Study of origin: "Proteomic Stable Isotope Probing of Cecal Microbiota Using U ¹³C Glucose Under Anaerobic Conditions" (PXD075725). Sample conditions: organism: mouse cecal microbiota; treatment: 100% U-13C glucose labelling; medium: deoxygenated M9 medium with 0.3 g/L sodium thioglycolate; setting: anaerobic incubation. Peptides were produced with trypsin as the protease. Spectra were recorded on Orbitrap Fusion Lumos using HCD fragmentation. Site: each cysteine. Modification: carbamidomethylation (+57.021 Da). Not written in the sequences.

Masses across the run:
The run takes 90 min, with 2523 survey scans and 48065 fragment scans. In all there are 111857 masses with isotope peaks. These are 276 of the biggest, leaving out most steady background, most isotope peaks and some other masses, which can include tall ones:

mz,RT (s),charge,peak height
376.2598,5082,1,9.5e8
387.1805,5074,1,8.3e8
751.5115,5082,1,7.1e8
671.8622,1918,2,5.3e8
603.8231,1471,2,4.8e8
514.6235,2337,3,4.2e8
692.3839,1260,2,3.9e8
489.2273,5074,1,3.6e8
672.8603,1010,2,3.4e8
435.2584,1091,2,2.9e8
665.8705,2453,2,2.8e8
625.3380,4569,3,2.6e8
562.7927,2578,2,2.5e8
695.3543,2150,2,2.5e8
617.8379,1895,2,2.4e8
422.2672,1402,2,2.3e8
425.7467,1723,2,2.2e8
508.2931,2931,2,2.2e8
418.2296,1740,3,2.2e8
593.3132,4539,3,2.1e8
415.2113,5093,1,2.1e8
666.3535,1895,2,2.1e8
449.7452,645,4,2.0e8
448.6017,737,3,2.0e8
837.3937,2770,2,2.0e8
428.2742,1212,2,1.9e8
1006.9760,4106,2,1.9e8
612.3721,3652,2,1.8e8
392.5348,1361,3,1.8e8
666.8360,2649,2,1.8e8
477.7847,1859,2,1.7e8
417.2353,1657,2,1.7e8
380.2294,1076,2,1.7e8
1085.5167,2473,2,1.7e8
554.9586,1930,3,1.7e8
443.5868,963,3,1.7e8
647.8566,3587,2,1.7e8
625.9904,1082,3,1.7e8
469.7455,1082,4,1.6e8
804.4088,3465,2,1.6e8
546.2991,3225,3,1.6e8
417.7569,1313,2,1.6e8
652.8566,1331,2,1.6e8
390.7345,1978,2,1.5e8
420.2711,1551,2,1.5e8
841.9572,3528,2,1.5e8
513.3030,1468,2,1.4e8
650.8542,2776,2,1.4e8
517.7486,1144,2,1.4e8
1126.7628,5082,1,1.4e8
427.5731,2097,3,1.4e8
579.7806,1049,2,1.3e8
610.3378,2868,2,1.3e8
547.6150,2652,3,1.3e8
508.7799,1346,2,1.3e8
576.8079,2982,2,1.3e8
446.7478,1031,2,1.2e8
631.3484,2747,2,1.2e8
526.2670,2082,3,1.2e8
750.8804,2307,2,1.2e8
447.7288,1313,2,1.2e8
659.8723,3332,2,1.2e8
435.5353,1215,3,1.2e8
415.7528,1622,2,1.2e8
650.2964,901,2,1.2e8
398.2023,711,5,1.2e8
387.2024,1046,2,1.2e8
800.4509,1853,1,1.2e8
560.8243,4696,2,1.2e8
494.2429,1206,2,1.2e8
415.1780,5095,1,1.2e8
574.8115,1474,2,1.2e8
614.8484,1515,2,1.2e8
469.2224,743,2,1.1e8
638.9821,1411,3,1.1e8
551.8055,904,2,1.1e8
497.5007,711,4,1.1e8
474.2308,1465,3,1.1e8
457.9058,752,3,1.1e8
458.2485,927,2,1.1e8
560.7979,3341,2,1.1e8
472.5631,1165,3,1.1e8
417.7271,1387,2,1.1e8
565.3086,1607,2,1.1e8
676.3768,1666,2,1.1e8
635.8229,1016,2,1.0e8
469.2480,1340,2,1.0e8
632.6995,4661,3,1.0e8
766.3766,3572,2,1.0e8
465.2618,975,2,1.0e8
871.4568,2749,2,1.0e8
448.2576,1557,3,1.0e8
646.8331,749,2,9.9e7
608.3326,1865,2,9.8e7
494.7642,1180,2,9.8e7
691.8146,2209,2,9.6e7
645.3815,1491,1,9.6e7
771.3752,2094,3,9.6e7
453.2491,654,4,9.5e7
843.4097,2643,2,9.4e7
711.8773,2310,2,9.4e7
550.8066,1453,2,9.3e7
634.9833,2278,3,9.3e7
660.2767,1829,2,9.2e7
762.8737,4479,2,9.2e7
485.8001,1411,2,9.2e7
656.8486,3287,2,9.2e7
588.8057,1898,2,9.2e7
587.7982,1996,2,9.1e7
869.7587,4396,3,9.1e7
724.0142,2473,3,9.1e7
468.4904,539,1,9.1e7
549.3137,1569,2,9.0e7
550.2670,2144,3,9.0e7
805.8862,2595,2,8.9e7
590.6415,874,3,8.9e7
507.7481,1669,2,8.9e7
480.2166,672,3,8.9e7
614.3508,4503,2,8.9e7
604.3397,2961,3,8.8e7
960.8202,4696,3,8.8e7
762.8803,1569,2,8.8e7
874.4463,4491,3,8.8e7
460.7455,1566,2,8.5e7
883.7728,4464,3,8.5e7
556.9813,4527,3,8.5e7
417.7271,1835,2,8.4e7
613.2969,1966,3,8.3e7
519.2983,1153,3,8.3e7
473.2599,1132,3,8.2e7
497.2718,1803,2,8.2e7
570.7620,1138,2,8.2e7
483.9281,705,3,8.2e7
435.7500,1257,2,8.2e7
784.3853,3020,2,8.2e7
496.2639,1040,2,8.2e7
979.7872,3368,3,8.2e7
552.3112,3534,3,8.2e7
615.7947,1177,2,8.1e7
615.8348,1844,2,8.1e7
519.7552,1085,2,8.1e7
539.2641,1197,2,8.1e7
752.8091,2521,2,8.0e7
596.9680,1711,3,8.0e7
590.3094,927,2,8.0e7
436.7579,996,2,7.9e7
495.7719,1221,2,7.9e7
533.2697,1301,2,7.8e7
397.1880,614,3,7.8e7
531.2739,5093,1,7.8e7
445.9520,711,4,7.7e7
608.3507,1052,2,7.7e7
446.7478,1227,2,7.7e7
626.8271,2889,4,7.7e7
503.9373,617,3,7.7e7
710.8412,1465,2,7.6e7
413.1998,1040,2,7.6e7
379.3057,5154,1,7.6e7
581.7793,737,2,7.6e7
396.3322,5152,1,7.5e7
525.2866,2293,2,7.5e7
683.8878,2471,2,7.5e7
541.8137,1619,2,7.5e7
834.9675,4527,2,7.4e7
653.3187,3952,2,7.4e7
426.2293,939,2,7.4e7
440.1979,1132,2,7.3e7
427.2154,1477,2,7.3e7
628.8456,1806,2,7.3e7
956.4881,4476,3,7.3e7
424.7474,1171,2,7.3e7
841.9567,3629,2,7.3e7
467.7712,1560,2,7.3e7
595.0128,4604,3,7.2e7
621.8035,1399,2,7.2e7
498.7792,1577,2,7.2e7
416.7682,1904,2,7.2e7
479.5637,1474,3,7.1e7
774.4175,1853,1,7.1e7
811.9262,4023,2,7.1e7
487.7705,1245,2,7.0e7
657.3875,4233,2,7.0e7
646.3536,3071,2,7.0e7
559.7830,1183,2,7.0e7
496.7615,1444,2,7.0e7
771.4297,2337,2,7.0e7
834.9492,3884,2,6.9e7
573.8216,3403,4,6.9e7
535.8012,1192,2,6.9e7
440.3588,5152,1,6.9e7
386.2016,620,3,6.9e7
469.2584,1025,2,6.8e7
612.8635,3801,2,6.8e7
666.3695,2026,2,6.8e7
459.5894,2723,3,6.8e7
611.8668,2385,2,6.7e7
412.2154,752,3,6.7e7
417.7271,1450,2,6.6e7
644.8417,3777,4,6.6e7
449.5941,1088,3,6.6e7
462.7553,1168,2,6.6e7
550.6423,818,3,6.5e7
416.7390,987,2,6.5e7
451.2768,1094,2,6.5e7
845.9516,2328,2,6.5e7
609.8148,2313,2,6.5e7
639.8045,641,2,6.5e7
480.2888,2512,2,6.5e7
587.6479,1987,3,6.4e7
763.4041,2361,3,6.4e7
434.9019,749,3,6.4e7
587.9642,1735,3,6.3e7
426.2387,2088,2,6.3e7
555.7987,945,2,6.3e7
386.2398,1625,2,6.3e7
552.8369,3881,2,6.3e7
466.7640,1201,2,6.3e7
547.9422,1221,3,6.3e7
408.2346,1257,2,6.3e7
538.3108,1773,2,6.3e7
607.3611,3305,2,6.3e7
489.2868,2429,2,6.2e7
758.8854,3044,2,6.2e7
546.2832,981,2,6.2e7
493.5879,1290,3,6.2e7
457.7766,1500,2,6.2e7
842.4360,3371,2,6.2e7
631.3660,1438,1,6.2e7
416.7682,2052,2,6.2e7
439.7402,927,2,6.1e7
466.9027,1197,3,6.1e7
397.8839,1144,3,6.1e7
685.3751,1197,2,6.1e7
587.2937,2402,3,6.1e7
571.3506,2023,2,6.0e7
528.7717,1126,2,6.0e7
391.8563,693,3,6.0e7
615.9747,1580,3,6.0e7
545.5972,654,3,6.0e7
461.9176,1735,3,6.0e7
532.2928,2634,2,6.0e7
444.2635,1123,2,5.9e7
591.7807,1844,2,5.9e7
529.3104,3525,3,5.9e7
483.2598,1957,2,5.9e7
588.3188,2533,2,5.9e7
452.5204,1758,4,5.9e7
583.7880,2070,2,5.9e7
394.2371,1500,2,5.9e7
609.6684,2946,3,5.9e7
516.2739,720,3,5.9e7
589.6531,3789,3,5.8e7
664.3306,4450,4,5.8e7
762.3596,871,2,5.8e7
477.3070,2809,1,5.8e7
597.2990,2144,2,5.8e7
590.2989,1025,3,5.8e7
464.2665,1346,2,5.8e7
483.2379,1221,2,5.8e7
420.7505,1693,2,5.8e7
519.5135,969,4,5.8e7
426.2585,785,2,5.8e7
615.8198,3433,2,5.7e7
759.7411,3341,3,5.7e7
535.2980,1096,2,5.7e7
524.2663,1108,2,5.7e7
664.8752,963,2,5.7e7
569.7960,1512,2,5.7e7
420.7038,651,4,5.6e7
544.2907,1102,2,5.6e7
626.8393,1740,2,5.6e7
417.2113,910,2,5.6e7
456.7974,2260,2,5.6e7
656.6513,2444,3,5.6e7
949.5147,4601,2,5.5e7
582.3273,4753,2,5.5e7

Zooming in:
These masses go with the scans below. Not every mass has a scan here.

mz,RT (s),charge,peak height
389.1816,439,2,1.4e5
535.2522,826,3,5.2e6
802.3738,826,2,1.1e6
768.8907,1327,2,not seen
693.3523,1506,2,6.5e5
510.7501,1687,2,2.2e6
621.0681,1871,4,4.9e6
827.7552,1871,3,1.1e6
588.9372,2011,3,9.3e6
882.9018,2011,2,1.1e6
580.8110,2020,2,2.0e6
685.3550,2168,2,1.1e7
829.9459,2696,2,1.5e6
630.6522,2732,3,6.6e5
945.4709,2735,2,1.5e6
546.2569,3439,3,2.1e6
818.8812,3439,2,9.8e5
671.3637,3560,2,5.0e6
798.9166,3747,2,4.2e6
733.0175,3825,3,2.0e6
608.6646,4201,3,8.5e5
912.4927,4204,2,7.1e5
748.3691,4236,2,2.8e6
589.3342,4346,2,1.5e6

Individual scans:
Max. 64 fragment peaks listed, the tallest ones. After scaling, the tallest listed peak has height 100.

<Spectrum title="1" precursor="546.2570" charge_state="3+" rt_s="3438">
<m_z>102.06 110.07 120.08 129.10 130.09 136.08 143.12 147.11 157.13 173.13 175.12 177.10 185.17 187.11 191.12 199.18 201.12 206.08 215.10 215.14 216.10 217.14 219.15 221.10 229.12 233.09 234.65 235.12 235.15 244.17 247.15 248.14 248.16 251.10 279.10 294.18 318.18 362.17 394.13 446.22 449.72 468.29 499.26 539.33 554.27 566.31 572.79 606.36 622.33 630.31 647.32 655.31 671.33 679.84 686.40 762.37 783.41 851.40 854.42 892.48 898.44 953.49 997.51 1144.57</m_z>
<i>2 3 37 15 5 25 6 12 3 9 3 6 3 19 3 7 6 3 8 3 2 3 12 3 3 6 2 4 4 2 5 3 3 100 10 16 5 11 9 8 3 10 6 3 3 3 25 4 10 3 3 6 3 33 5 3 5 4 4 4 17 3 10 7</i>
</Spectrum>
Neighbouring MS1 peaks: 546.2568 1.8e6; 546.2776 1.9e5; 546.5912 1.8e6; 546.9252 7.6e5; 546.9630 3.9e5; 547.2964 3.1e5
Labelled peaks:
| m/z | ion |
|---|---|
| 147.11 | y1 +K |
| 294.18 | y2 +F |
| 554.27 | y4 +ME |
| 655.31 | y5 +T |
| 783.41 | y6 +K |
| 898.44 | y7 +D |
| 449.72 | y7^2 |
| 997.51 | y8 +V |
| 499.26 | y8^2 |
| 1144.57 | y9 +F |
| 572.79 | y9^2 |
| 622.33 | y10^2 +V |
| 679.84 | y11^2 +D |
| 279.10 | b2 +DY |
| 394.13 | b3 +D |
| 129.10 | y1-H2O |
| 130.09 | y1-NH3 |
| 251.10 | a2 |
| 187.11 | int(DV-CO) |
| 215.10 | int(DV) |
| 219.15 | int(VF-CO) |
| 247.15 | int(VF) |
| 362.17 | int(DVF) |
| 102.06 | imm(E) |
| 120.08 | imm(F) |
| 136.08 | imm(Y) |
Proposed peptide: DYDVFVDKTMEFK
Certainty: confident, 99%

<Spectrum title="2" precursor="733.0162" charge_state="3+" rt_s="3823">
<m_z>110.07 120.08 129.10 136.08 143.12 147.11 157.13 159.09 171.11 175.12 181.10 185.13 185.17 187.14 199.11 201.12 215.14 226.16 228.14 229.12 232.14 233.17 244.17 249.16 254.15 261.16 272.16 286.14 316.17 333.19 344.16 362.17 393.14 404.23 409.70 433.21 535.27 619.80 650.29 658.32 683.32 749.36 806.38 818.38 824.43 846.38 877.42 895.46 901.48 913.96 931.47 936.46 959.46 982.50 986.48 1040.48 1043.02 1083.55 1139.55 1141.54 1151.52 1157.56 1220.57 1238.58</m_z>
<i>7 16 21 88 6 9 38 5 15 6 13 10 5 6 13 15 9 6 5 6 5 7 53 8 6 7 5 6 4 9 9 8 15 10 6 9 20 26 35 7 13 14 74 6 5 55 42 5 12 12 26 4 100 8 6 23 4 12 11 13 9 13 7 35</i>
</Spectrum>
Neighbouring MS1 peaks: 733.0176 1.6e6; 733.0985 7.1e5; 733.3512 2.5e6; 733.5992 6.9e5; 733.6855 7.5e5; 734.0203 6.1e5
Labelled peaks:
| m/z | ion |
|---|---|
| 175.12 | y1 +R |
| 232.14 | y2 +G |
| 333.19 | y3 +T |
| 404.23 | y4 +A |
| 535.27 | y5 +M |
| 650.29 | y6 +D |
| 749.36 | y7 +V |
| 806.38 | y8 +G |
| 877.42 | y9 +A |
| 1040.48 | y10 +Y |
| 1141.54 | y11 +T |
| 1238.58 | y12 +P |
| 619.80 | y12^2 |
| 683.32 | b5 |
| 846.38 | b6 +Y |
| 959.46 | b7 +I |
| 1157.56 | b9 +PT |
| 1220.57 | y12-H2O |
| 1139.55 | b9-H2O |
| 818.38 | a6 |
| 931.47 | a7 |
| 171.11 | int(PT-CO) |
| 181.10 | int(PT-H2O) |
| 199.11 | int(PT) |
| 228.14 | int(AGV) |
| 344.16 | int(PTY-H2O) |
| 362.17 | int(PTY) |
| 433.21 | int(PTYA) |
| 120.08 | imm(F) |
| 136.08 | imm(Y) |
Proposed peptide: SRYEFYIPTYAGVDMATGR
Certainty: confident, 99%

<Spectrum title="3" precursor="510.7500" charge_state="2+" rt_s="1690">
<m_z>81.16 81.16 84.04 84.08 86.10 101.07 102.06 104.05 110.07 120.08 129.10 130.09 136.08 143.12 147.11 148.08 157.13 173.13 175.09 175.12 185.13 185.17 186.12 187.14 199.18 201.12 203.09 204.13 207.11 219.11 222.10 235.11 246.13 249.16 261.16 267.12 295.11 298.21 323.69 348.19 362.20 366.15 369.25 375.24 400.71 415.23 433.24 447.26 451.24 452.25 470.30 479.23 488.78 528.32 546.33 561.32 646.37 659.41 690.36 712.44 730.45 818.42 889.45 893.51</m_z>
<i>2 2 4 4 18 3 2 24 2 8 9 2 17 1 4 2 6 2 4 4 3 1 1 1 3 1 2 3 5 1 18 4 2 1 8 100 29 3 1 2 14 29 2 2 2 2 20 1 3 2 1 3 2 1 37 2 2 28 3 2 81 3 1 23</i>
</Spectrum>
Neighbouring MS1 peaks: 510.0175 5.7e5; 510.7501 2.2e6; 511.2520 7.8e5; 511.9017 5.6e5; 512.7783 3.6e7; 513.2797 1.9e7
Labelled peaks:
| m/z | ion |
|---|---|
| 175.12 | y1 +R |
| 375.24 | y3 +SL |
| 561.32 | y4 +W |
| 690.36 | y5 +E |
| 818.42 | y6 +Q |
| 889.45 | y7 +A |
| 203.09 | b2 +MA |
| 400.71 | y6-H2O^2 |
| 175.09 | a2 |
| 84.04 | imm(E-H2O) |
| 86.10 | imm(L/I) |
| 101.07 | imm(Q) |
| 102.06 | imm(E) |
| 104.05 | imm(M) |
Proposed peptide: MAQEWSLR
Certainty: probable, 90%

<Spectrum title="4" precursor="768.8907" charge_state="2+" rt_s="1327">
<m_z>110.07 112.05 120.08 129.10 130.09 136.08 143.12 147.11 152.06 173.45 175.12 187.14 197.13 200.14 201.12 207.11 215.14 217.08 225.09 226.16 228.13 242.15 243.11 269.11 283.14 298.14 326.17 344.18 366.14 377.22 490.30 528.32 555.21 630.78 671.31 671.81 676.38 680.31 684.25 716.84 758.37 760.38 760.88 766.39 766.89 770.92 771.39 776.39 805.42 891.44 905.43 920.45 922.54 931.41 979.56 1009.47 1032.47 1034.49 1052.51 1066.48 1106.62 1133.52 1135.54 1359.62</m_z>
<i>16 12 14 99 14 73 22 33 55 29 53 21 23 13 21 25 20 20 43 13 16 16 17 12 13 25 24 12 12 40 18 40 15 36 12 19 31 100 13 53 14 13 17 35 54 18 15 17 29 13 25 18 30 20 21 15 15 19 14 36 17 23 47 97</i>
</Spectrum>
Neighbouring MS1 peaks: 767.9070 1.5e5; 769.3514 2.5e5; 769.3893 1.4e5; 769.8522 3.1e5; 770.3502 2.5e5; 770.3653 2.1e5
Labelled peaks:
| m/z | ion |
|---|---|
| 147.11 | y1 +K |
| 528.32 | y5 |
| 1052.51 | y9 |
| 1009.47 | b8 |
| 129.10 | y1-H2O |
| 130.09 | y1-NH3 |
| 1034.49 | y9-H2O |
| 760.38 | prec-NH3^2 |
| 136.08 | imm(Y) |
| 760.88 | prec-NH3^2 13C |
Proposed peptide: KIQDEMTYPGQVK
Certainty: probable, 90%

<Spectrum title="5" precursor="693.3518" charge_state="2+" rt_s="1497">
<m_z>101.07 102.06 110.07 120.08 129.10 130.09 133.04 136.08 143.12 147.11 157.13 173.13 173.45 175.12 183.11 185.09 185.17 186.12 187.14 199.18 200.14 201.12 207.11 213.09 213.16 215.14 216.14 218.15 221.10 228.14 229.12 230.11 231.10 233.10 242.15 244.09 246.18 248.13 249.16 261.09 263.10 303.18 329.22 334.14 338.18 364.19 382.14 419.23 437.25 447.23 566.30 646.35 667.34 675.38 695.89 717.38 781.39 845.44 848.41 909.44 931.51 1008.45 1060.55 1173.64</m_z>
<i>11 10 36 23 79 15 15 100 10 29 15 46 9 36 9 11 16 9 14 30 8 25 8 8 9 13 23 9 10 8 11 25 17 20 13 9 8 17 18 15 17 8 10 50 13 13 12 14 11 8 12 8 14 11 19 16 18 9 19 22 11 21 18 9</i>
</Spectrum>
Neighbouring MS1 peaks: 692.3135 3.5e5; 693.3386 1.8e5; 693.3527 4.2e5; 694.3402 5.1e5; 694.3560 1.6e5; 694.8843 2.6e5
Labelled peaks:
| m/z | ion |
|---|---|
| 147.11 | y1 +K |
| 246.18 | y2 +V |
| 909.44 | y9 |
| 201.12 | b2 +SI |
| 364.19 | b3 +Y |
| 129.10 | y1-H2O |
| 130.09 | y1-NH3 |
| 845.44 | y9-CH4SO |
| 183.11 | b2-H2O |
| 173.13 | a2 |
| 136.08 | imm(Y) |
Proposed peptide: SIYLSSTM[Oxidation]SPGVK
Certainty: probable, 90%

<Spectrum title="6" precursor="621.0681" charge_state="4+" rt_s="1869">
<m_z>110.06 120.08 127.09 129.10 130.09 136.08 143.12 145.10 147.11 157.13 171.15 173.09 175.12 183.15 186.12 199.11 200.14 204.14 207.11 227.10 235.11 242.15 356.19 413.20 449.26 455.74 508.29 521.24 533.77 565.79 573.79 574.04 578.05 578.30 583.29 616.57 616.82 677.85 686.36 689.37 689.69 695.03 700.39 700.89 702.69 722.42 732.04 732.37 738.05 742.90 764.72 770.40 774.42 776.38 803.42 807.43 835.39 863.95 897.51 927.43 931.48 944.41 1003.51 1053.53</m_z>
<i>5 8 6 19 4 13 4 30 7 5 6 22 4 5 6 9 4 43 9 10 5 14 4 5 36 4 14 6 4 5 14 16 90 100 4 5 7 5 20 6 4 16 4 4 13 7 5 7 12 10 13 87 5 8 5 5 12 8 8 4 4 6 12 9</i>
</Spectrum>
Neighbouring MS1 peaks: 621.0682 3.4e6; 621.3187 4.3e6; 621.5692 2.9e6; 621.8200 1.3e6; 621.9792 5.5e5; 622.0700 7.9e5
Labelled peaks:
| m/z | ion |
|---|---|
| 147.11 | y1 +K |
| 204.14 | y2 +G |
| 521.24 | y5 +MAD |
| 565.79 | y10^2 |
| 686.36 | y12^2 +QI |
| 742.90 | y13^2 +L |
| 863.95 | y15^2 +NQ |
| 695.03 | y18^3 +NNK |
| 738.05 | y19^3 +E |
| 770.40 | y20^3 +P |
| 578.05 | y20^4 |
| 173.09 | b2 +AT |
| 129.10 | y1-H2O |
| 130.09 | y1-NH3 |
| 186.12 | y2-H2O |
| 677.85 | y12-NH3^2 |
| 145.10 | a2 |
| 242.15 | a3 |
| 616.57 | prec-H2O^4 |
| 616.82 | prec-NH3^4 |
| 356.19 | int(NQL) |
| 583.29 | int(PENNK) |
| 578.30 | y20^4 13C |
Proposed peptide: ATPENNKNQLQIQLRPDMADGK
Certainty: probable, 90%

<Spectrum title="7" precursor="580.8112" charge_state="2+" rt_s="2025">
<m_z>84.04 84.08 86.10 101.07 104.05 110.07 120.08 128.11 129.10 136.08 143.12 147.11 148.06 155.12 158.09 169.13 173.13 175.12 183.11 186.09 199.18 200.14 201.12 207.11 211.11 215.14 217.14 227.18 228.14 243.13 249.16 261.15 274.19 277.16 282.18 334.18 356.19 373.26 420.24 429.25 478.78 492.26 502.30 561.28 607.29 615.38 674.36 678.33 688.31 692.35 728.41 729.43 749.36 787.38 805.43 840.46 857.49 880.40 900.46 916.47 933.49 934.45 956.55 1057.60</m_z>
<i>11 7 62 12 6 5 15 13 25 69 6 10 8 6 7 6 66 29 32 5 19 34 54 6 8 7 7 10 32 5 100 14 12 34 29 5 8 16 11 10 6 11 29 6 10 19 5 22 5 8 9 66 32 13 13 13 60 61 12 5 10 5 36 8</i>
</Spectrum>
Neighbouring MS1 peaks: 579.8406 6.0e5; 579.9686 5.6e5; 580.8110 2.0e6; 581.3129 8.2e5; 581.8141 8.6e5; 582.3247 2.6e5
Labelled peaks:
| m/z | ion |
|---|---|
| 147.11 | y1 +K |
| 692.35 | y6 |
| 805.43 | y7 +I |
| 933.49 | y8 +Q |
| 228.14 | b2 +NL |
| 356.19 | b3 +Q |
| 129.10 | y1-H2O |
| 916.47 | y8-NH3 |
| 211.11 | b2-NH3 |
| 200.14 | a2 |
| 84.04 | imm(E-H2O) |
| 84.08 | imm(K-NH3) |
| 86.10 | imm(L/I) |
| 101.07 | imm(Q) |
Proposed peptide: NLQIEDITSK
Certainty: probable, 90%

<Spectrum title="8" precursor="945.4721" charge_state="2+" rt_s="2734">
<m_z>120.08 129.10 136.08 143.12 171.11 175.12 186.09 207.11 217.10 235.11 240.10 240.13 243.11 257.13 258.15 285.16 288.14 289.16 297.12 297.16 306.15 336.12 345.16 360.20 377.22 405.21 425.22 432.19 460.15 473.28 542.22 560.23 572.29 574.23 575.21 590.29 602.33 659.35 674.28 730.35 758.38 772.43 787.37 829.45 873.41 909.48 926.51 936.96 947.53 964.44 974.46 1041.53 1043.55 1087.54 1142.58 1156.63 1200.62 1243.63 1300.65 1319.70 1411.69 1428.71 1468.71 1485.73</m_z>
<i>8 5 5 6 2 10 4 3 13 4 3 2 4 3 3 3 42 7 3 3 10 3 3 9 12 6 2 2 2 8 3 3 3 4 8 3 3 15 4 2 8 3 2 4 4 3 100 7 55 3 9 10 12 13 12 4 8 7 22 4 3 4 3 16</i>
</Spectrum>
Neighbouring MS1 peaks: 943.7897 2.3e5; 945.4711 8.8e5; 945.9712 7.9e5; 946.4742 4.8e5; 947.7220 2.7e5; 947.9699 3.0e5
Labelled peaks:
| m/z | ion |
|---|---|
| 175.12 | y1 +R |
| 289.16 | y2 +N |
| 360.20 | y3 +A |
| 473.28 | y4 +L |
| 602.33 | y5 +E |
| 659.35 | y6 +G |
| 772.43 | y7 +L |
| 829.45 | y8 +G |
| 926.51 | y9 +P |
| 1041.53 | y10 +D |
| 1142.58 | y11 +T |
| 1243.63 | y12 +T |
| 1300.65 | y13 +G |
| 1428.71 | y14 +Q |
| 1485.73 | y15 +G |
| 235.11 | b2 +FS |
| 306.15 | b3 +A |
| 405.21 | b4 +V |
| 590.29 | b6 +GQ |
| 964.44 | b10 |
| 909.48 | y9-NH3 |
| 1411.69 | y14-NH3 |
| 1468.71 | y15-NH3 |
| 217.10 | b2-H2O |
| 288.14 | b3-H2O |
| 572.29 | b6-H2O |
| 207.11 | a2 |
| 377.22 | a4 |
| 936.96 | prec-NH3^2 |
| 143.12 | int(AV-CO) |
| 171.11 | int(AV) |
| 186.09 | int(GQ) |
| 240.13 | int(SAV-H2O) |
| 243.11 | int(GQG) |
| 258.15 | int(SAV) |
| 285.16 | int(VGQ) |
| 120.08 | imm(F) |
Proposed peptide: FSAVGQGTTDPGLGELANR
Certainty: confident, 99%

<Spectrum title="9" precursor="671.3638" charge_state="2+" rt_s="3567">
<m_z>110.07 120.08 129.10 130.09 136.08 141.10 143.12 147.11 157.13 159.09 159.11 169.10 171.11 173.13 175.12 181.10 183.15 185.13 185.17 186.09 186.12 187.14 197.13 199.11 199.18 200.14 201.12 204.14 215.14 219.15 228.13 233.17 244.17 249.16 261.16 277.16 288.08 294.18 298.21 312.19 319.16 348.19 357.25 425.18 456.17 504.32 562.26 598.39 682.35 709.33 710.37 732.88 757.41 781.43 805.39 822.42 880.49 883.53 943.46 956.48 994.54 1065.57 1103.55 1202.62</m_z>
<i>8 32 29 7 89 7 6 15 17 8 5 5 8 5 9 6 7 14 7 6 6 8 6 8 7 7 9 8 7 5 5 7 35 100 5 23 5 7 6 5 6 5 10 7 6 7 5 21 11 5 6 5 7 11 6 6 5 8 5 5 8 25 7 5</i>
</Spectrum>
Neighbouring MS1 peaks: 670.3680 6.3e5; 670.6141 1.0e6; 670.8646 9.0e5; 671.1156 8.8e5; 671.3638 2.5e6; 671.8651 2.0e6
Labelled peaks:
| m/z | ion |
|---|---|
| 147.11 | y1 +K |
| 244.17 | y2 +P |
| 357.25 | y3 +L |
| 504.32 | y4 +F |
| 781.43 | y6 +NY |
| 880.49 | y7 +V |
| 994.54 | y8 +N |
| 1065.57 | y9 +A |
| 277.16 | b2 +YI |
| 348.19 | b3 +A |
| 129.10 | y1-H2O |
| 130.09 | y1-NH3 |
| 249.16 | a2 |
| 157.13 | int(IA-CO) |
| 185.13 | int(IA) |
| 186.09 | int(AN) |
| 233.17 | int(FL-CO) |
| 261.16 | int(FL) |
| 425.18 | int(NYF) |
| 120.08 | imm(F) |
| 136.08 | imm(Y) |
Proposed peptide: YIANVNYFLPK
Certainty: confident, 99%

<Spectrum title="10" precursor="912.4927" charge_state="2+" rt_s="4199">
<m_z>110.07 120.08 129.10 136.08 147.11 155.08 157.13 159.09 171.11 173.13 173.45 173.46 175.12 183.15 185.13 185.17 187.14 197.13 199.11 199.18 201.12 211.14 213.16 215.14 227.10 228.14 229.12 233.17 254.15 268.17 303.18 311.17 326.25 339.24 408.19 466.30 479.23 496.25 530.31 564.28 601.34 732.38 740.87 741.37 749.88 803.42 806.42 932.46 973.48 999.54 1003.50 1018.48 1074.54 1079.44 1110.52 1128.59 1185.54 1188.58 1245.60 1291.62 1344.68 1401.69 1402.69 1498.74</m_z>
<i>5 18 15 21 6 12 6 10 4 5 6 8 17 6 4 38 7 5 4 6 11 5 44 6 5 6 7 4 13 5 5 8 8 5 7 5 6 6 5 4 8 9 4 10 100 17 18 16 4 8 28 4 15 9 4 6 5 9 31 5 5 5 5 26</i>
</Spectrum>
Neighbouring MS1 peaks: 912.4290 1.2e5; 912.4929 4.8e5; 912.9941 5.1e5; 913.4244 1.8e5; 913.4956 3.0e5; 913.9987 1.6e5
Labelled peaks:
| m/z | ion |
|---|---|
| 175.12 | y1 +R |
| 303.18 | y2 +Q |
| 530.31 | y4 +NL |
| 601.34 | y5 +A |
| 732.38 | y6 +M |
| 803.42 | y7 +A |
| 932.46 | y8 +E |
| 1003.50 | y9 +A |
| 1074.54 | y10 +A |
| 1188.58 | y11 +N |
| 1245.60 | y12 +G |
| 1344.68 | y13 +V |
| 1401.69 | y14 +G |
| 1498.74 | y15 +P |
| 749.88 | y15^2 |
| 806.42 | y16^2 +L |
| 213.16 | b2 +VI |
| 326.25 | b3 +L |
| 740.87 | y15-H2O^2 |
| 741.37 | y15-NH3^2 |
| 185.17 | a2 |
| 155.08 | int(PG) |
| 183.15 | int(LP-CO) |
| 211.14 | int(LP) |
| 228.14 | int(NL) |
| 254.15 | int(PGV) |
| 268.17 | int(LPG) |
| 311.17 | int(PGVG) |
| 496.25 | int(PGVGNA) |
| 1402.69 | y14 13C |
Proposed peptide: VILPGVGNAAEAMANLQR
Certainty: confident, 99%

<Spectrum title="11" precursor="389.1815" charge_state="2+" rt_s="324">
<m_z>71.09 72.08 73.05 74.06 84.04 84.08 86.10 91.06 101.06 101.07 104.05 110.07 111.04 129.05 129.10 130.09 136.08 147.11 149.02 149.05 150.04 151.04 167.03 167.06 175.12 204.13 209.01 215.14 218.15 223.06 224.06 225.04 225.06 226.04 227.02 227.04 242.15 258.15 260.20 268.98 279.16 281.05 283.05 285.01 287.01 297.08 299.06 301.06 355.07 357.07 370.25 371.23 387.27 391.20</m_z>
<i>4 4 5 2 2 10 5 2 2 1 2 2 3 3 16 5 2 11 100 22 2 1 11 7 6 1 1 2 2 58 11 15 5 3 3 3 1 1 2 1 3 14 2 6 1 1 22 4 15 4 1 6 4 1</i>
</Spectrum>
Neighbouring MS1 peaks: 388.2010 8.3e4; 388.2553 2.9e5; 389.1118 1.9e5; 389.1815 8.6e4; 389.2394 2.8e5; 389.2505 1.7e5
Labelled peaks: -
Proposed peptide: unassigned

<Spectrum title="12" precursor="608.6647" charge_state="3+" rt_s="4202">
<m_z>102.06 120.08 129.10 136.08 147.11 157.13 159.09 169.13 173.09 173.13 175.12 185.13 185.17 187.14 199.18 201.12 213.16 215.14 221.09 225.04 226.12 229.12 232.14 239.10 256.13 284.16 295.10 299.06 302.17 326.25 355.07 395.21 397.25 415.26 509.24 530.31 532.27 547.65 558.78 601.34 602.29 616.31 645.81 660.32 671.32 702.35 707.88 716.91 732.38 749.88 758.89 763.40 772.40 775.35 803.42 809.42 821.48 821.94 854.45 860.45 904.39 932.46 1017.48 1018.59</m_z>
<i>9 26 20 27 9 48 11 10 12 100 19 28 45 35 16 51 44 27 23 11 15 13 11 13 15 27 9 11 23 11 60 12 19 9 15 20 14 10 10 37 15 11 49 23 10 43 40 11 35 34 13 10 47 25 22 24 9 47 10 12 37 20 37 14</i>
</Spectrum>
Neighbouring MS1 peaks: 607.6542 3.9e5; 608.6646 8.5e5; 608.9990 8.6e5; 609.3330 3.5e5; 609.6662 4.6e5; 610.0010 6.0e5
The same neutral mass as scan 10, in a different charge state and at about the same time. Recurring here: that scan's b3, y1, y4, y5, y6, y7, y8 and y15^2.
Labelled peaks:
| m/z | ion |
|---|---|
| 175.12 | y1 +R |
| 530.31 | y4 +NLQ |
| 601.34 | y5 +A |
| 732.38 | y6 +M |
| 803.42 | y7 +A |
| 932.46 | y8 +E |
| 749.88 | y15^2 |
| 213.16 | b2 +VI |
| 326.25 | b3 +L |
| 854.45 | y17-NH3^2 |
| 185.17 | a2 |
| 102.06 | imm(E) |
Proposed peptide: VILPGVGNAAEAMANLQR
Certainty: confident, 99%

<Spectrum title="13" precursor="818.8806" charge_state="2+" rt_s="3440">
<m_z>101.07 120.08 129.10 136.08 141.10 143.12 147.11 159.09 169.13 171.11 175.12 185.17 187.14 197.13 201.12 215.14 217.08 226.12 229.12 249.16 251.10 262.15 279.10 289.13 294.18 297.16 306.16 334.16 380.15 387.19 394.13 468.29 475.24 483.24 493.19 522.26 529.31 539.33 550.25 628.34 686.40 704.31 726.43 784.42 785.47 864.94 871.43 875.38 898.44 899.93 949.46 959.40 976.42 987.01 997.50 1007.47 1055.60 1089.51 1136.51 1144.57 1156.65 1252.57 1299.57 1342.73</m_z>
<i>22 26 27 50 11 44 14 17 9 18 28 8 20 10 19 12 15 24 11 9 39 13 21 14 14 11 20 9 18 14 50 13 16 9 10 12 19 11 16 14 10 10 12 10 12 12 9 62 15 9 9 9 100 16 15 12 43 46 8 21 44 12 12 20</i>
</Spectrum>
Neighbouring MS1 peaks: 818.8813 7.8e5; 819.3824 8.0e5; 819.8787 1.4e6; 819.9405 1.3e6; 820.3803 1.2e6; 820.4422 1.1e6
The same neutral mass as scan 1, in a different charge state and at about the same time. Shared peaks include scan 1's b2, b3, y1, y2, y7, y8 and y9.
Labelled peaks:
| m/z | ion |
|---|---|
| 147.11 | y1 +K |
| 294.18 | y2 +F |
| 898.44 | y7 |
| 997.50 | y8 +V |
| 1144.57 | y9 +F |
| 279.10 | b2 +DY |
| 394.13 | b3 +D |
| 493.19 | b4 +V |
| 129.10 | y1-H2O |
| 251.10 | a2 |
| 120.08 | imm(F) |
| 136.08 | imm(Y) |
Proposed peptide: DYDVFVDKTMEFK
Certainty: confident, 99%
Further peaks fit a co-eluting peptide: GITDYLTGNNDNWR (2+), giving b2 171.11, y1 175.12, b4 387.19, y3 475.24, b5 550.25, y5 704.31, y7 875.38, y8 976.42, y9 1089.51, y10 1252.57

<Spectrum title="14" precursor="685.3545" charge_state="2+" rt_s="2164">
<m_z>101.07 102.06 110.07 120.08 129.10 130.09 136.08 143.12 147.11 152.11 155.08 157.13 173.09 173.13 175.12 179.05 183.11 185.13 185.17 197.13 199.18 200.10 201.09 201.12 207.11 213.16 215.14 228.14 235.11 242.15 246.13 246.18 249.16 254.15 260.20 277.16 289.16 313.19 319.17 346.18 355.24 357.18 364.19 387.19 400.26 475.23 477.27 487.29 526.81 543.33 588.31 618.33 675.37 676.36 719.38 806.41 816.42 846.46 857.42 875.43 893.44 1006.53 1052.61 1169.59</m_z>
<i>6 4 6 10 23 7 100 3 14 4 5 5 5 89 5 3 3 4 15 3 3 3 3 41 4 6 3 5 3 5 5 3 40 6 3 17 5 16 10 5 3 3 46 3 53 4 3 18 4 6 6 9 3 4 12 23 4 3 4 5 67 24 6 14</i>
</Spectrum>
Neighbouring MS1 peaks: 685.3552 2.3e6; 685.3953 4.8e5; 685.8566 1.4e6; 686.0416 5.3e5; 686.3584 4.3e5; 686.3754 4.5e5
Relative to scan 5, this peptide measures about 15.99 Da lighter. Recurring here: scan 5's b2, b3, y1 and y2. Moved by the same mass: that scan's y9 to 893.44.
Labelled peaks:
| m/z | ion |
|---|---|
| 147.11 | y1 +K |
| 246.18 | y2 +V |
| 400.26 | y4 +PG |
| 487.29 | y5 +S |
| 618.33 | y6 +M |
| 719.38 | y7 +T |
| 806.41 | y8 +S |
| 893.44 | y9 +S |
| 1006.53 | y10 +L |
| 1169.59 | y11 +Y |
| 201.12 | b2 +SI |
| 364.19 | b3 +Y |
| 477.27 | b4 +L |
| 129.10 | y1-H2O |
| 130.09 | y1-NH3 |
| 875.43 | y9-H2O |
| 183.11 | b2-H2O |
| 346.18 | b3-H2O |
| 173.13 | a2 |
| 676.36 | prec-H2O^2 |
| 155.08 | int(PG) |
| 249.16 | int(IY-CO) |
| 254.15 | int(PGV) |
| 277.16 | int(IY) |
| 136.08 | imm(Y) |
Proposed peptide: SIYLSSTMSPGVK
Certainty: confident, 99%

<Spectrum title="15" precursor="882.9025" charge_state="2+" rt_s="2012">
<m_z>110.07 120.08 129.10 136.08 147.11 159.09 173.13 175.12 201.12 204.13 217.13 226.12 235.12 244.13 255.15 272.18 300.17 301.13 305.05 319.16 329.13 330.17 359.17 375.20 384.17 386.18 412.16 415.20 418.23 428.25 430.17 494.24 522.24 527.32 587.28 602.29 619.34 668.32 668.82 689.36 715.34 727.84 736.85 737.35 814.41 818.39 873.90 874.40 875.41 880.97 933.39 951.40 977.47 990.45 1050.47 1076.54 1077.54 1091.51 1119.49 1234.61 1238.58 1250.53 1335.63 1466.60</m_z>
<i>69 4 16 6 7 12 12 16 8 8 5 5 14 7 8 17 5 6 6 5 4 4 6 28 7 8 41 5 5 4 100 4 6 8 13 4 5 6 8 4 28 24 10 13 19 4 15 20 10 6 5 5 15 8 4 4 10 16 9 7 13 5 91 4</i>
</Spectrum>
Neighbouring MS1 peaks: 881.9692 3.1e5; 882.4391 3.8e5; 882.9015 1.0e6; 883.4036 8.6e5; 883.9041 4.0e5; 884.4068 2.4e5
Labelled peaks:
| m/z | ion |
|---|---|
| 175.12 | y1 +R |
| 375.20 | y3 +AE |
| 587.28 | y5 +PD |
| 715.34 | y7 +GA |
| 814.41 | y8 +V |
| 977.47 | y9 +Y |
| 1091.51 | y10 +N |
| 1238.58 | y11 +F |
| 1335.63 | y12 +P |
| 668.32 | y12^2 |
| 736.85 | y13^2 +H |
| 818.39 | y14^2 +Y |
| 430.17 | b3 +EYH |
| 951.40 | b7 |
| 1050.47 | b8 +V |
| 727.84 | y13-H2O^2 |
| 412.16 | b3-H2O |
| 933.39 | b7-H2O |
| 873.90 | prec-H2O^2 |
| 874.40 | prec-NH3^2 |
| 226.12 | int(GAP) |
| 235.12 | int(HP) |
| 301.13 | int(YH) |
| 359.17 | int(PFN) |
| 522.24 | int(PFNY) |
| 110.07 | imm(H) |
| 120.08 | imm(F) |
| 136.08 | imm(Y) |
| 668.82 | y12^2 13C |
| 737.35 | y13^2 13C |
Proposed peptide: EYHPFNYVGAPDAER
Certainty: confident, 99%

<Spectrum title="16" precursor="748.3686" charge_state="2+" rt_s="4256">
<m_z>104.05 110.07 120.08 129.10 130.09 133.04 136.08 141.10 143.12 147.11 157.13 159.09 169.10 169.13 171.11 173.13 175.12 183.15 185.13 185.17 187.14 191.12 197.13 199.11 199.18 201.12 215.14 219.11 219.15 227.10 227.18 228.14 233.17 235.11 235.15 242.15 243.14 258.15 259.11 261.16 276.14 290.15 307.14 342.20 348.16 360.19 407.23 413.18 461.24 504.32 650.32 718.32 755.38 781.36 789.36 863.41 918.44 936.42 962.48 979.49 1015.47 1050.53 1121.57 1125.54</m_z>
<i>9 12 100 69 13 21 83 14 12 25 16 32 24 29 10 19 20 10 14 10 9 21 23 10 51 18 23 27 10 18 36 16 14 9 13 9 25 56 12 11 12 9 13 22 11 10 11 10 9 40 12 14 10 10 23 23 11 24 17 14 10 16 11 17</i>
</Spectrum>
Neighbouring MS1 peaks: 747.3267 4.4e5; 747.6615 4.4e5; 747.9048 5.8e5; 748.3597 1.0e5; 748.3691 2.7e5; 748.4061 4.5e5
Labelled peaks: -
Proposed peptide: not identified
Seems to contain ions of: SDREVMAFCQSFMTELCK (3+), giving y1 147.11, y2 307.14, y5 650.32, b6 718.32, y6 781.36, b7 789.36, b8 936.42

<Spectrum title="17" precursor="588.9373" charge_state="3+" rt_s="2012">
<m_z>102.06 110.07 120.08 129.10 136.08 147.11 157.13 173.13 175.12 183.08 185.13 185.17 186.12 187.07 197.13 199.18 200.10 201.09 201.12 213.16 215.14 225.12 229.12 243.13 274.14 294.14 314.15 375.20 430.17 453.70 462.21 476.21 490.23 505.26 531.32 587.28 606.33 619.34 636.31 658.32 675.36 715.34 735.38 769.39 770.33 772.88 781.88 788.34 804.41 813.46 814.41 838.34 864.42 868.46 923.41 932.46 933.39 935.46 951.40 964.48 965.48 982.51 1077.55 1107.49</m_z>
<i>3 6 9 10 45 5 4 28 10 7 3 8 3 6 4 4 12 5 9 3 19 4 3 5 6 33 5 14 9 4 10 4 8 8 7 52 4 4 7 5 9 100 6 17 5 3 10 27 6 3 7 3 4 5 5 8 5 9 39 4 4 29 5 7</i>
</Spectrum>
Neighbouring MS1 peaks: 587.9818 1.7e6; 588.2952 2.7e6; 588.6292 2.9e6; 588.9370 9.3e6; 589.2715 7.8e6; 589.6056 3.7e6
Same neutral mass as scan 15, at another charge and at about the same time. Recurring here: that scan's b3, b7, y1, y3, y5, y7 and y8.
Labelled peaks:
| m/z | ion |
|---|---|
| 175.12 | y1 +R |
| 375.20 | y3 +AE |
| 490.23 | y4 +D |
| 587.28 | y5 +P |
| 294.14 | y5^2 |
| 658.32 | y6 +A |
| 715.34 | y7 +G |
| 814.41 | y8 +V |
| 430.17 | b3 +EYH |
| 788.34 | b6 +PFN |
| 951.40 | b7 +Y |
| 476.21 | b7^2 |
| 1107.49 | b9 +VG |
| 770.33 | b6-H2O |
| 933.39 | b7-H2O |
| 102.06 | a1 |
| 923.41 | a7 |
| 183.08 | int(AE-H2O) |
| 187.07 | int(DA) |
| 201.09 | int(AE) |
| 110.07 | imm(H) |
| 120.08 | imm(F) |
| 136.08 | imm(Y) |
Proposed peptide: EYHPFNYVGAPDAER
Certainty: confident, 99%
Further peaks fit a co-eluting peptide: ELGAEGIGLCR (2+), giving b2 243.13, y4 505.26, y6 675.36, y7 804.41, y9 932.46

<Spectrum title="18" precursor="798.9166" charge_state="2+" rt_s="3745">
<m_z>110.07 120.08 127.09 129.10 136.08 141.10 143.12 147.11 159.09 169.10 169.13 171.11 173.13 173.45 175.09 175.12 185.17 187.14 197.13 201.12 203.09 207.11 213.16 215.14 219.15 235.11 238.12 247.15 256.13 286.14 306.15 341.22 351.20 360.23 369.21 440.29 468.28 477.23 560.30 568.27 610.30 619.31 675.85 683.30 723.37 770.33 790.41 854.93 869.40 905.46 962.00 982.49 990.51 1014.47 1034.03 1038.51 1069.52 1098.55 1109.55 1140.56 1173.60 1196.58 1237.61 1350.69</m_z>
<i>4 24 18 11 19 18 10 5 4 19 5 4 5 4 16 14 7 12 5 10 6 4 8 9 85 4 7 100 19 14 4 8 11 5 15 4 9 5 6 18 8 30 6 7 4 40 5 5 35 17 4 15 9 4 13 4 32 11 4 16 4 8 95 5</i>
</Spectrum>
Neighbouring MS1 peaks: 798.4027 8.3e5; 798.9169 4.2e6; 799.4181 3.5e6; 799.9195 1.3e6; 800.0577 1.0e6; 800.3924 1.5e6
Labelled peaks:
| m/z | ion |
|---|---|
| 147.11 | y1 +K |
| 1140.56 | y11 |
| 1237.61 | y12 +P |
| 619.31 | y12^2 |
| 1350.69 | y13 +I |
| 675.85 | y13^2 |
| 247.15 | b2 +VF |
| 360.23 | b3 +I |
| 129.10 | y1-H2O |
| 610.30 | y12-H2O^2 |
| 219.15 | a2 |
| 790.41 | prec-NH3^2 |
| 173.13 | int(SI-CO) |
| 201.12 | int(SI) |
| 120.08 | imm(F) |
| 136.08 | imm(Y) |
Proposed peptide: VFIPEGSYSINVSGK
Certainty: possible, 55%
Further peaks fit a co-eluting peptide: GIDISASDIFVSDGAK (2+), giving b2 171.11, b3 286.14, y5 477.23, y7 723.37, y10 1038.51, y11 1109.55, y12 1196.58

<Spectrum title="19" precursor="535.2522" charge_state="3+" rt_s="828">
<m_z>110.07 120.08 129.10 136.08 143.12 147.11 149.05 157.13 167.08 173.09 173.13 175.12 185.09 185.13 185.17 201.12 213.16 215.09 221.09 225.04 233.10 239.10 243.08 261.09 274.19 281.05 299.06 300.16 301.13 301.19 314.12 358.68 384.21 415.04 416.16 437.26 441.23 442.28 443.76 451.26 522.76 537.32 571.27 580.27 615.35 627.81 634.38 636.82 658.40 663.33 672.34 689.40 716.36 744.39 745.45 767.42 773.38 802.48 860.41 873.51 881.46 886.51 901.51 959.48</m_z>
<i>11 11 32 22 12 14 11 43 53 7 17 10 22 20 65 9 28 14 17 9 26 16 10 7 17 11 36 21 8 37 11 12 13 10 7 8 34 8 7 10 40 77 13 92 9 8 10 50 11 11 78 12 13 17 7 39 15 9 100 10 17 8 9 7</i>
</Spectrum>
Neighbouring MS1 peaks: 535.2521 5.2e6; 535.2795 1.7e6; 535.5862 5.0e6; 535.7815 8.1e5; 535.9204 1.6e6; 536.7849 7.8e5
Labelled peaks:
| m/z | ion |
|---|---|
| 147.11 | y1 +K |
| 301.19 | y3 +PG |
| 615.35 | y6 +EGK |
| 744.39 | y7 +E |
| 881.46 | y8 +H |
| 441.23 | y8^2 |
| 522.76 | y9^2 +Y |
| 580.27 | y10^2 +D |
| 636.82 | y11^2 +L |
| 672.34 | y12^2 +A |
| 261.09 | b2 +EM |
| 129.10 | y1-H2O |
| 571.27 | y10-H2O^2 |
| 627.81 | y11-H2O^2 |
| 663.33 | y12-H2O^2 |
| 243.08 | b2-H2O |
| 314.12 | b3-H2O |
| 233.10 | a2 |
| 300.16 | int(ALD) |
| 416.16 | int(DYH) |
| 110.07 | imm(H) |
| 136.08 | imm(Y) |
Proposed peptide: EMALDYHEEGKPGK
Certainty: confident, 99%

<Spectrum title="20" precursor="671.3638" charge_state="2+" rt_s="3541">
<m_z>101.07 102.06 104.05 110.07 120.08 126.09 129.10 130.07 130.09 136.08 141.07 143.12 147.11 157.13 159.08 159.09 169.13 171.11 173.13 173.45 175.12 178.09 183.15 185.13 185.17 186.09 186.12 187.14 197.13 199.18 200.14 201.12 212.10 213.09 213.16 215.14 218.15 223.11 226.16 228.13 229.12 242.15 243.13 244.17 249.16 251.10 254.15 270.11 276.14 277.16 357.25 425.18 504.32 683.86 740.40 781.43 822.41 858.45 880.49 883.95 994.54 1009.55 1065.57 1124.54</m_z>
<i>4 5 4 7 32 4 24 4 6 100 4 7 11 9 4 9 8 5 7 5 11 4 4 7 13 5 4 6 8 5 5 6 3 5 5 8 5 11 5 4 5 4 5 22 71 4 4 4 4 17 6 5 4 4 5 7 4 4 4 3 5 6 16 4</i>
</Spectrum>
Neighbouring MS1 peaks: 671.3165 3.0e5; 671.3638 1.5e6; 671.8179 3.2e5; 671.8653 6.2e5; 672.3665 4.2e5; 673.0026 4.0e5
Same precursor as scan 9 and at about the same time. Shared peaks include scan 9's y1, y2, y3, y4, y6, y7, y8 and y9.
Labelled peaks:
| m/z | ion |
|---|---|
| 147.11 | y1 +K |
| 244.17 | y2 +P |
| 357.25 | y3 +L |
| 504.32 | y4 +F |
| 781.43 | y6 +NY |
| 880.49 | y7 +V |
| 994.54 | y8 +N |
| 1065.57 | y9 +A |
| 277.16 | b2 +YI |
| 129.10 | y1-H2O |
| 130.09 | y1-NH3 |
| 226.16 | y2-H2O |
| 249.16 | a2 |
| 157.13 | int(IA-CO) |
| 185.13 | int(IA) |
| 186.09 | int(AN) |
| 425.18 | int(NYF) |
| 120.08 | imm(F) |
| 136.08 | imm(Y) |
Proposed peptide: YIANVNYFLPK
Certainty: confident, 99%

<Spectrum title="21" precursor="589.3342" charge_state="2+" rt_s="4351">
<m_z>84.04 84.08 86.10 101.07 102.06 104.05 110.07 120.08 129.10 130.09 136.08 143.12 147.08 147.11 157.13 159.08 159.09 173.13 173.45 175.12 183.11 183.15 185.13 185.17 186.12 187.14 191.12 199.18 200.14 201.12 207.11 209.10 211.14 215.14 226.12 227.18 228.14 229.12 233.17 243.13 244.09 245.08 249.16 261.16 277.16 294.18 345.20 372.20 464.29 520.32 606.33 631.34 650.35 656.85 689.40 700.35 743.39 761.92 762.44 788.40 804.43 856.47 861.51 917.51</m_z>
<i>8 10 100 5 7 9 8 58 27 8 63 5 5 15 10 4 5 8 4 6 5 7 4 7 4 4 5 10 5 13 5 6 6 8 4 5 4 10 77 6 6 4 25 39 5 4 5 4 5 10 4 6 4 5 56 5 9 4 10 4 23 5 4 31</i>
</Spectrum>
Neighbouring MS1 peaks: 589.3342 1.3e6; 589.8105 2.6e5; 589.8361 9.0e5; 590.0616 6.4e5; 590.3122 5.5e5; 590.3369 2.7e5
Labelled peaks:
| m/z | ion |
|---|---|
| 147.11 | y1 +K |
| 294.18 | y2 +F |
| 464.29 | y4 +GL |
| 689.40 | y6 +PQ |
| 345.20 | y6^2 |
| 804.43 | y7 +D |
| 917.51 | y8 +I |
| 261.16 | b2 +LF |
| 129.10 | y1-H2O |
| 130.09 | y1-NH3 |
| 277.16 | y2-NH3 |
| 233.17 | a2 |
| 201.12 | int(ID-CO) |
| 226.12 | int(PQ) |
| 229.12 | int(ID) |
| 84.04 | imm(Q-NH3) |
| 84.08 | imm(K-NH3) |
| 86.10 | imm(L/I) |
| 101.07 | imm(Q) |
| 120.08 | imm(F) |
Proposed peptide: LFIDPQGLFK
Certainty: confident, 99%

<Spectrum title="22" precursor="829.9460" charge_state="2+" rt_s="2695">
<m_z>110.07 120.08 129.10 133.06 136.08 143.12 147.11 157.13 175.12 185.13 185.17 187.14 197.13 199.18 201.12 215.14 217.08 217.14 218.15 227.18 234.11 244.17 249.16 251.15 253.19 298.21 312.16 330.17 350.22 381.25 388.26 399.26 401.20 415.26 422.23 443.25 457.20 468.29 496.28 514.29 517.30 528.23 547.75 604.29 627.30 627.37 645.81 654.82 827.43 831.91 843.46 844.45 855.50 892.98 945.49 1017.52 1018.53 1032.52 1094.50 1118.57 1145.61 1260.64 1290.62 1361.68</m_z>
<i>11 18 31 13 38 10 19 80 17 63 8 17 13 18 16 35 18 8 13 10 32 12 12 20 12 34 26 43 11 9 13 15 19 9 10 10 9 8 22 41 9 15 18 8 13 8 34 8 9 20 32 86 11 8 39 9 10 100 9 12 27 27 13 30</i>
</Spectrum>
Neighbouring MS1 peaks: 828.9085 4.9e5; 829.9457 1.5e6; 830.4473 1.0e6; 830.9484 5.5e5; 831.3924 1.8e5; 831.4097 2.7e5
Labelled peaks:
| m/z | ion |
|---|---|
| 147.11 | y1 +K |
| 218.15 | y2 +A |
| 388.26 | y4 +AV |
| 517.30 | y5 +E |
| 844.45 | y8 +PTE |
| 945.49 | y9 +T |
| 1032.52 | y10 +S |
| 1145.61 | y11 +I |
| 1260.64 | y12 +D |
| 1361.68 | y13 +T |
| 185.13 | b2 +AI |
| 298.21 | b3 +I |
| 399.26 | b4 +T |
| 514.29 | b5 +D |
| 627.37 | b6 +I |
| 129.10 | y1-H2O |
| 201.12 | y2-NH3 |
| 381.25 | b4-H2O |
| 496.28 | b5-H2O |
| 157.13 | a2 |
| 187.14 | int(IT-CO) |
| 197.13 | int(IT-H2O) |
| 199.18 | int(II-CO) |
| 215.14 | int(IT) |
| 217.08 | int(TD) |
| 227.18 | int(II) |
| 312.16 | int(ITD-H2O) |
| 330.17 | int(ITD) |
| 443.25 | int(IITD) |
| 457.20 | int(PTEE) |
| 528.23 | int(PTEEA) |
| 627.30 | int(PTEEAV) |
Proposed peptide: AIITDISTPTEEAVAK
Certainty: confident, 99%

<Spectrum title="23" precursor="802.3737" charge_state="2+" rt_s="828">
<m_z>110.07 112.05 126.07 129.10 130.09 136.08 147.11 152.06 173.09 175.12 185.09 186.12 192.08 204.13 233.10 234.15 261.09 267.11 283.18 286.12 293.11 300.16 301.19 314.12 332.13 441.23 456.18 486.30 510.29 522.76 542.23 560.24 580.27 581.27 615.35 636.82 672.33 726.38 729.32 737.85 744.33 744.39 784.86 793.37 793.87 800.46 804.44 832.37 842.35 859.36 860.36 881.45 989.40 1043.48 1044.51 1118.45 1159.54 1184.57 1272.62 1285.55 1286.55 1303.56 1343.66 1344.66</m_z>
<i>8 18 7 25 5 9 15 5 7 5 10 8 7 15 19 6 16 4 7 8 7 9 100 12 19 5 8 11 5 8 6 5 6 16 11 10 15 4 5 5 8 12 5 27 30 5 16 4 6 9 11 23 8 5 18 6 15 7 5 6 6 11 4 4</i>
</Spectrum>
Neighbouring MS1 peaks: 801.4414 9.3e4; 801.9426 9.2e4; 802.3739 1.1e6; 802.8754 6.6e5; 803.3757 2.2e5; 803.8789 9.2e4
Same neutral mass as scan 19, in a different charge state and at about the same time. The peaks in common include scan 19's y6, y7, y8, y8^2, y9^2, y10^2, y11^2 and y12^2.
Labelled peaks:
| m/z | ion |
|---|---|
| 147.11 | y1 +K |
| 204.13 | y2 +G |
| 301.19 | y3 +P |
| 486.30 | y5 +GK |
| 615.35 | y6 +E |
| 744.39 | y7 +E |
| 881.45 | y8 +H |
| 441.23 | y8^2 |
| 1044.51 | y9 +Y |
| 522.76 | y9^2 |
| 1159.54 | y10 +D |
| 580.27 | y10^2 |
| 1272.62 | y11 +L |
| 636.82 | y11^2 |
| 1343.66 | y12 +A |
| 672.33 | y12^2 |
| 737.85 | y13^2 +M |
| 261.09 | b2 +EM |
| 332.13 | b3 +A |
| 560.24 | b5 +LD |
| 860.36 | b7 +YH |
| 989.40 | b8 +E |
| 1118.45 | b9 +E |
| 1303.56 | b11 +GK |
| 729.32 | b13^2 +PG |
| 129.10 | y1-H2O |
| 130.09 | y1-NH3 |
| 186.12 | y2-H2O |
| 283.18 | y3-H2O |
| 726.38 | y7-H2O |
| 314.12 | b3-H2O |
| 542.23 | b5-H2O |
| 842.35 | b7-H2O |
| 1285.55 | b11-H2O |
| 233.10 | a2 |
| 832.37 | a7 |
| 793.37 | prec-H2O^2 |
| 267.11 | int(HE) |
| 300.16 | int(ALD) |
| 110.07 | imm(H) |
| 136.08 | imm(Y) |
| 793.87 | prec-H2O^2 13C |
| 1286.55 | b11-H2O 13C |
| 1344.66 | y12 13C |
Proposed peptide: EMALDYHEEGKPGK
Certainty: confident, 99%

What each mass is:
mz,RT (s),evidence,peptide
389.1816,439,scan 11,unknown
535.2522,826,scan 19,EMALDYHEEGKPGK
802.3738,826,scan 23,EMALDYHEEGKPGK
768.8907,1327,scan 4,KIQDEMTYPGQVK
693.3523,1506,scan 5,SIYLSSTM[Oxidation]SPGVK
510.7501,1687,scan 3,MAQEWSLR
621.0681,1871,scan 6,ATPENNKNQLQIQLRPDMADGK
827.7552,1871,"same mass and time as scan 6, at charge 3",ATPENNKNQLQIQLRPDMADGK
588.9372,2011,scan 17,EYHPFNYVGAPDAER
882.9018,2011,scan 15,EYHPFNYVGAPDAER
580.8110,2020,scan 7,NLQIEDITSK
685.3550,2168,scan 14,SIYLSSTMSPGVK
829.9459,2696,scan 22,AIITDISTPTEEAVAK
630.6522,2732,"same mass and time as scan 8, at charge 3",FSAVGQGTTDPGLGELANR
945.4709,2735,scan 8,FSAVGQGTTDPGLGELANR
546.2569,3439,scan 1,DYDVFVDKTMEFK
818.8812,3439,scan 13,DYDVFVDKTMEFK
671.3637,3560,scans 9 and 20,YIANVNYFLPK
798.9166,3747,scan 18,VFIPEGSYSINVSGK (uncertain)
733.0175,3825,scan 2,SRYEFYIPTYAGVDMATGR
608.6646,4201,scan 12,VILPGVGNAAEAMANLQR
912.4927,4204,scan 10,VILPGVGNAAEAMANLQR
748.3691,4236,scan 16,unknown
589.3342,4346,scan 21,LFIDPQGLFK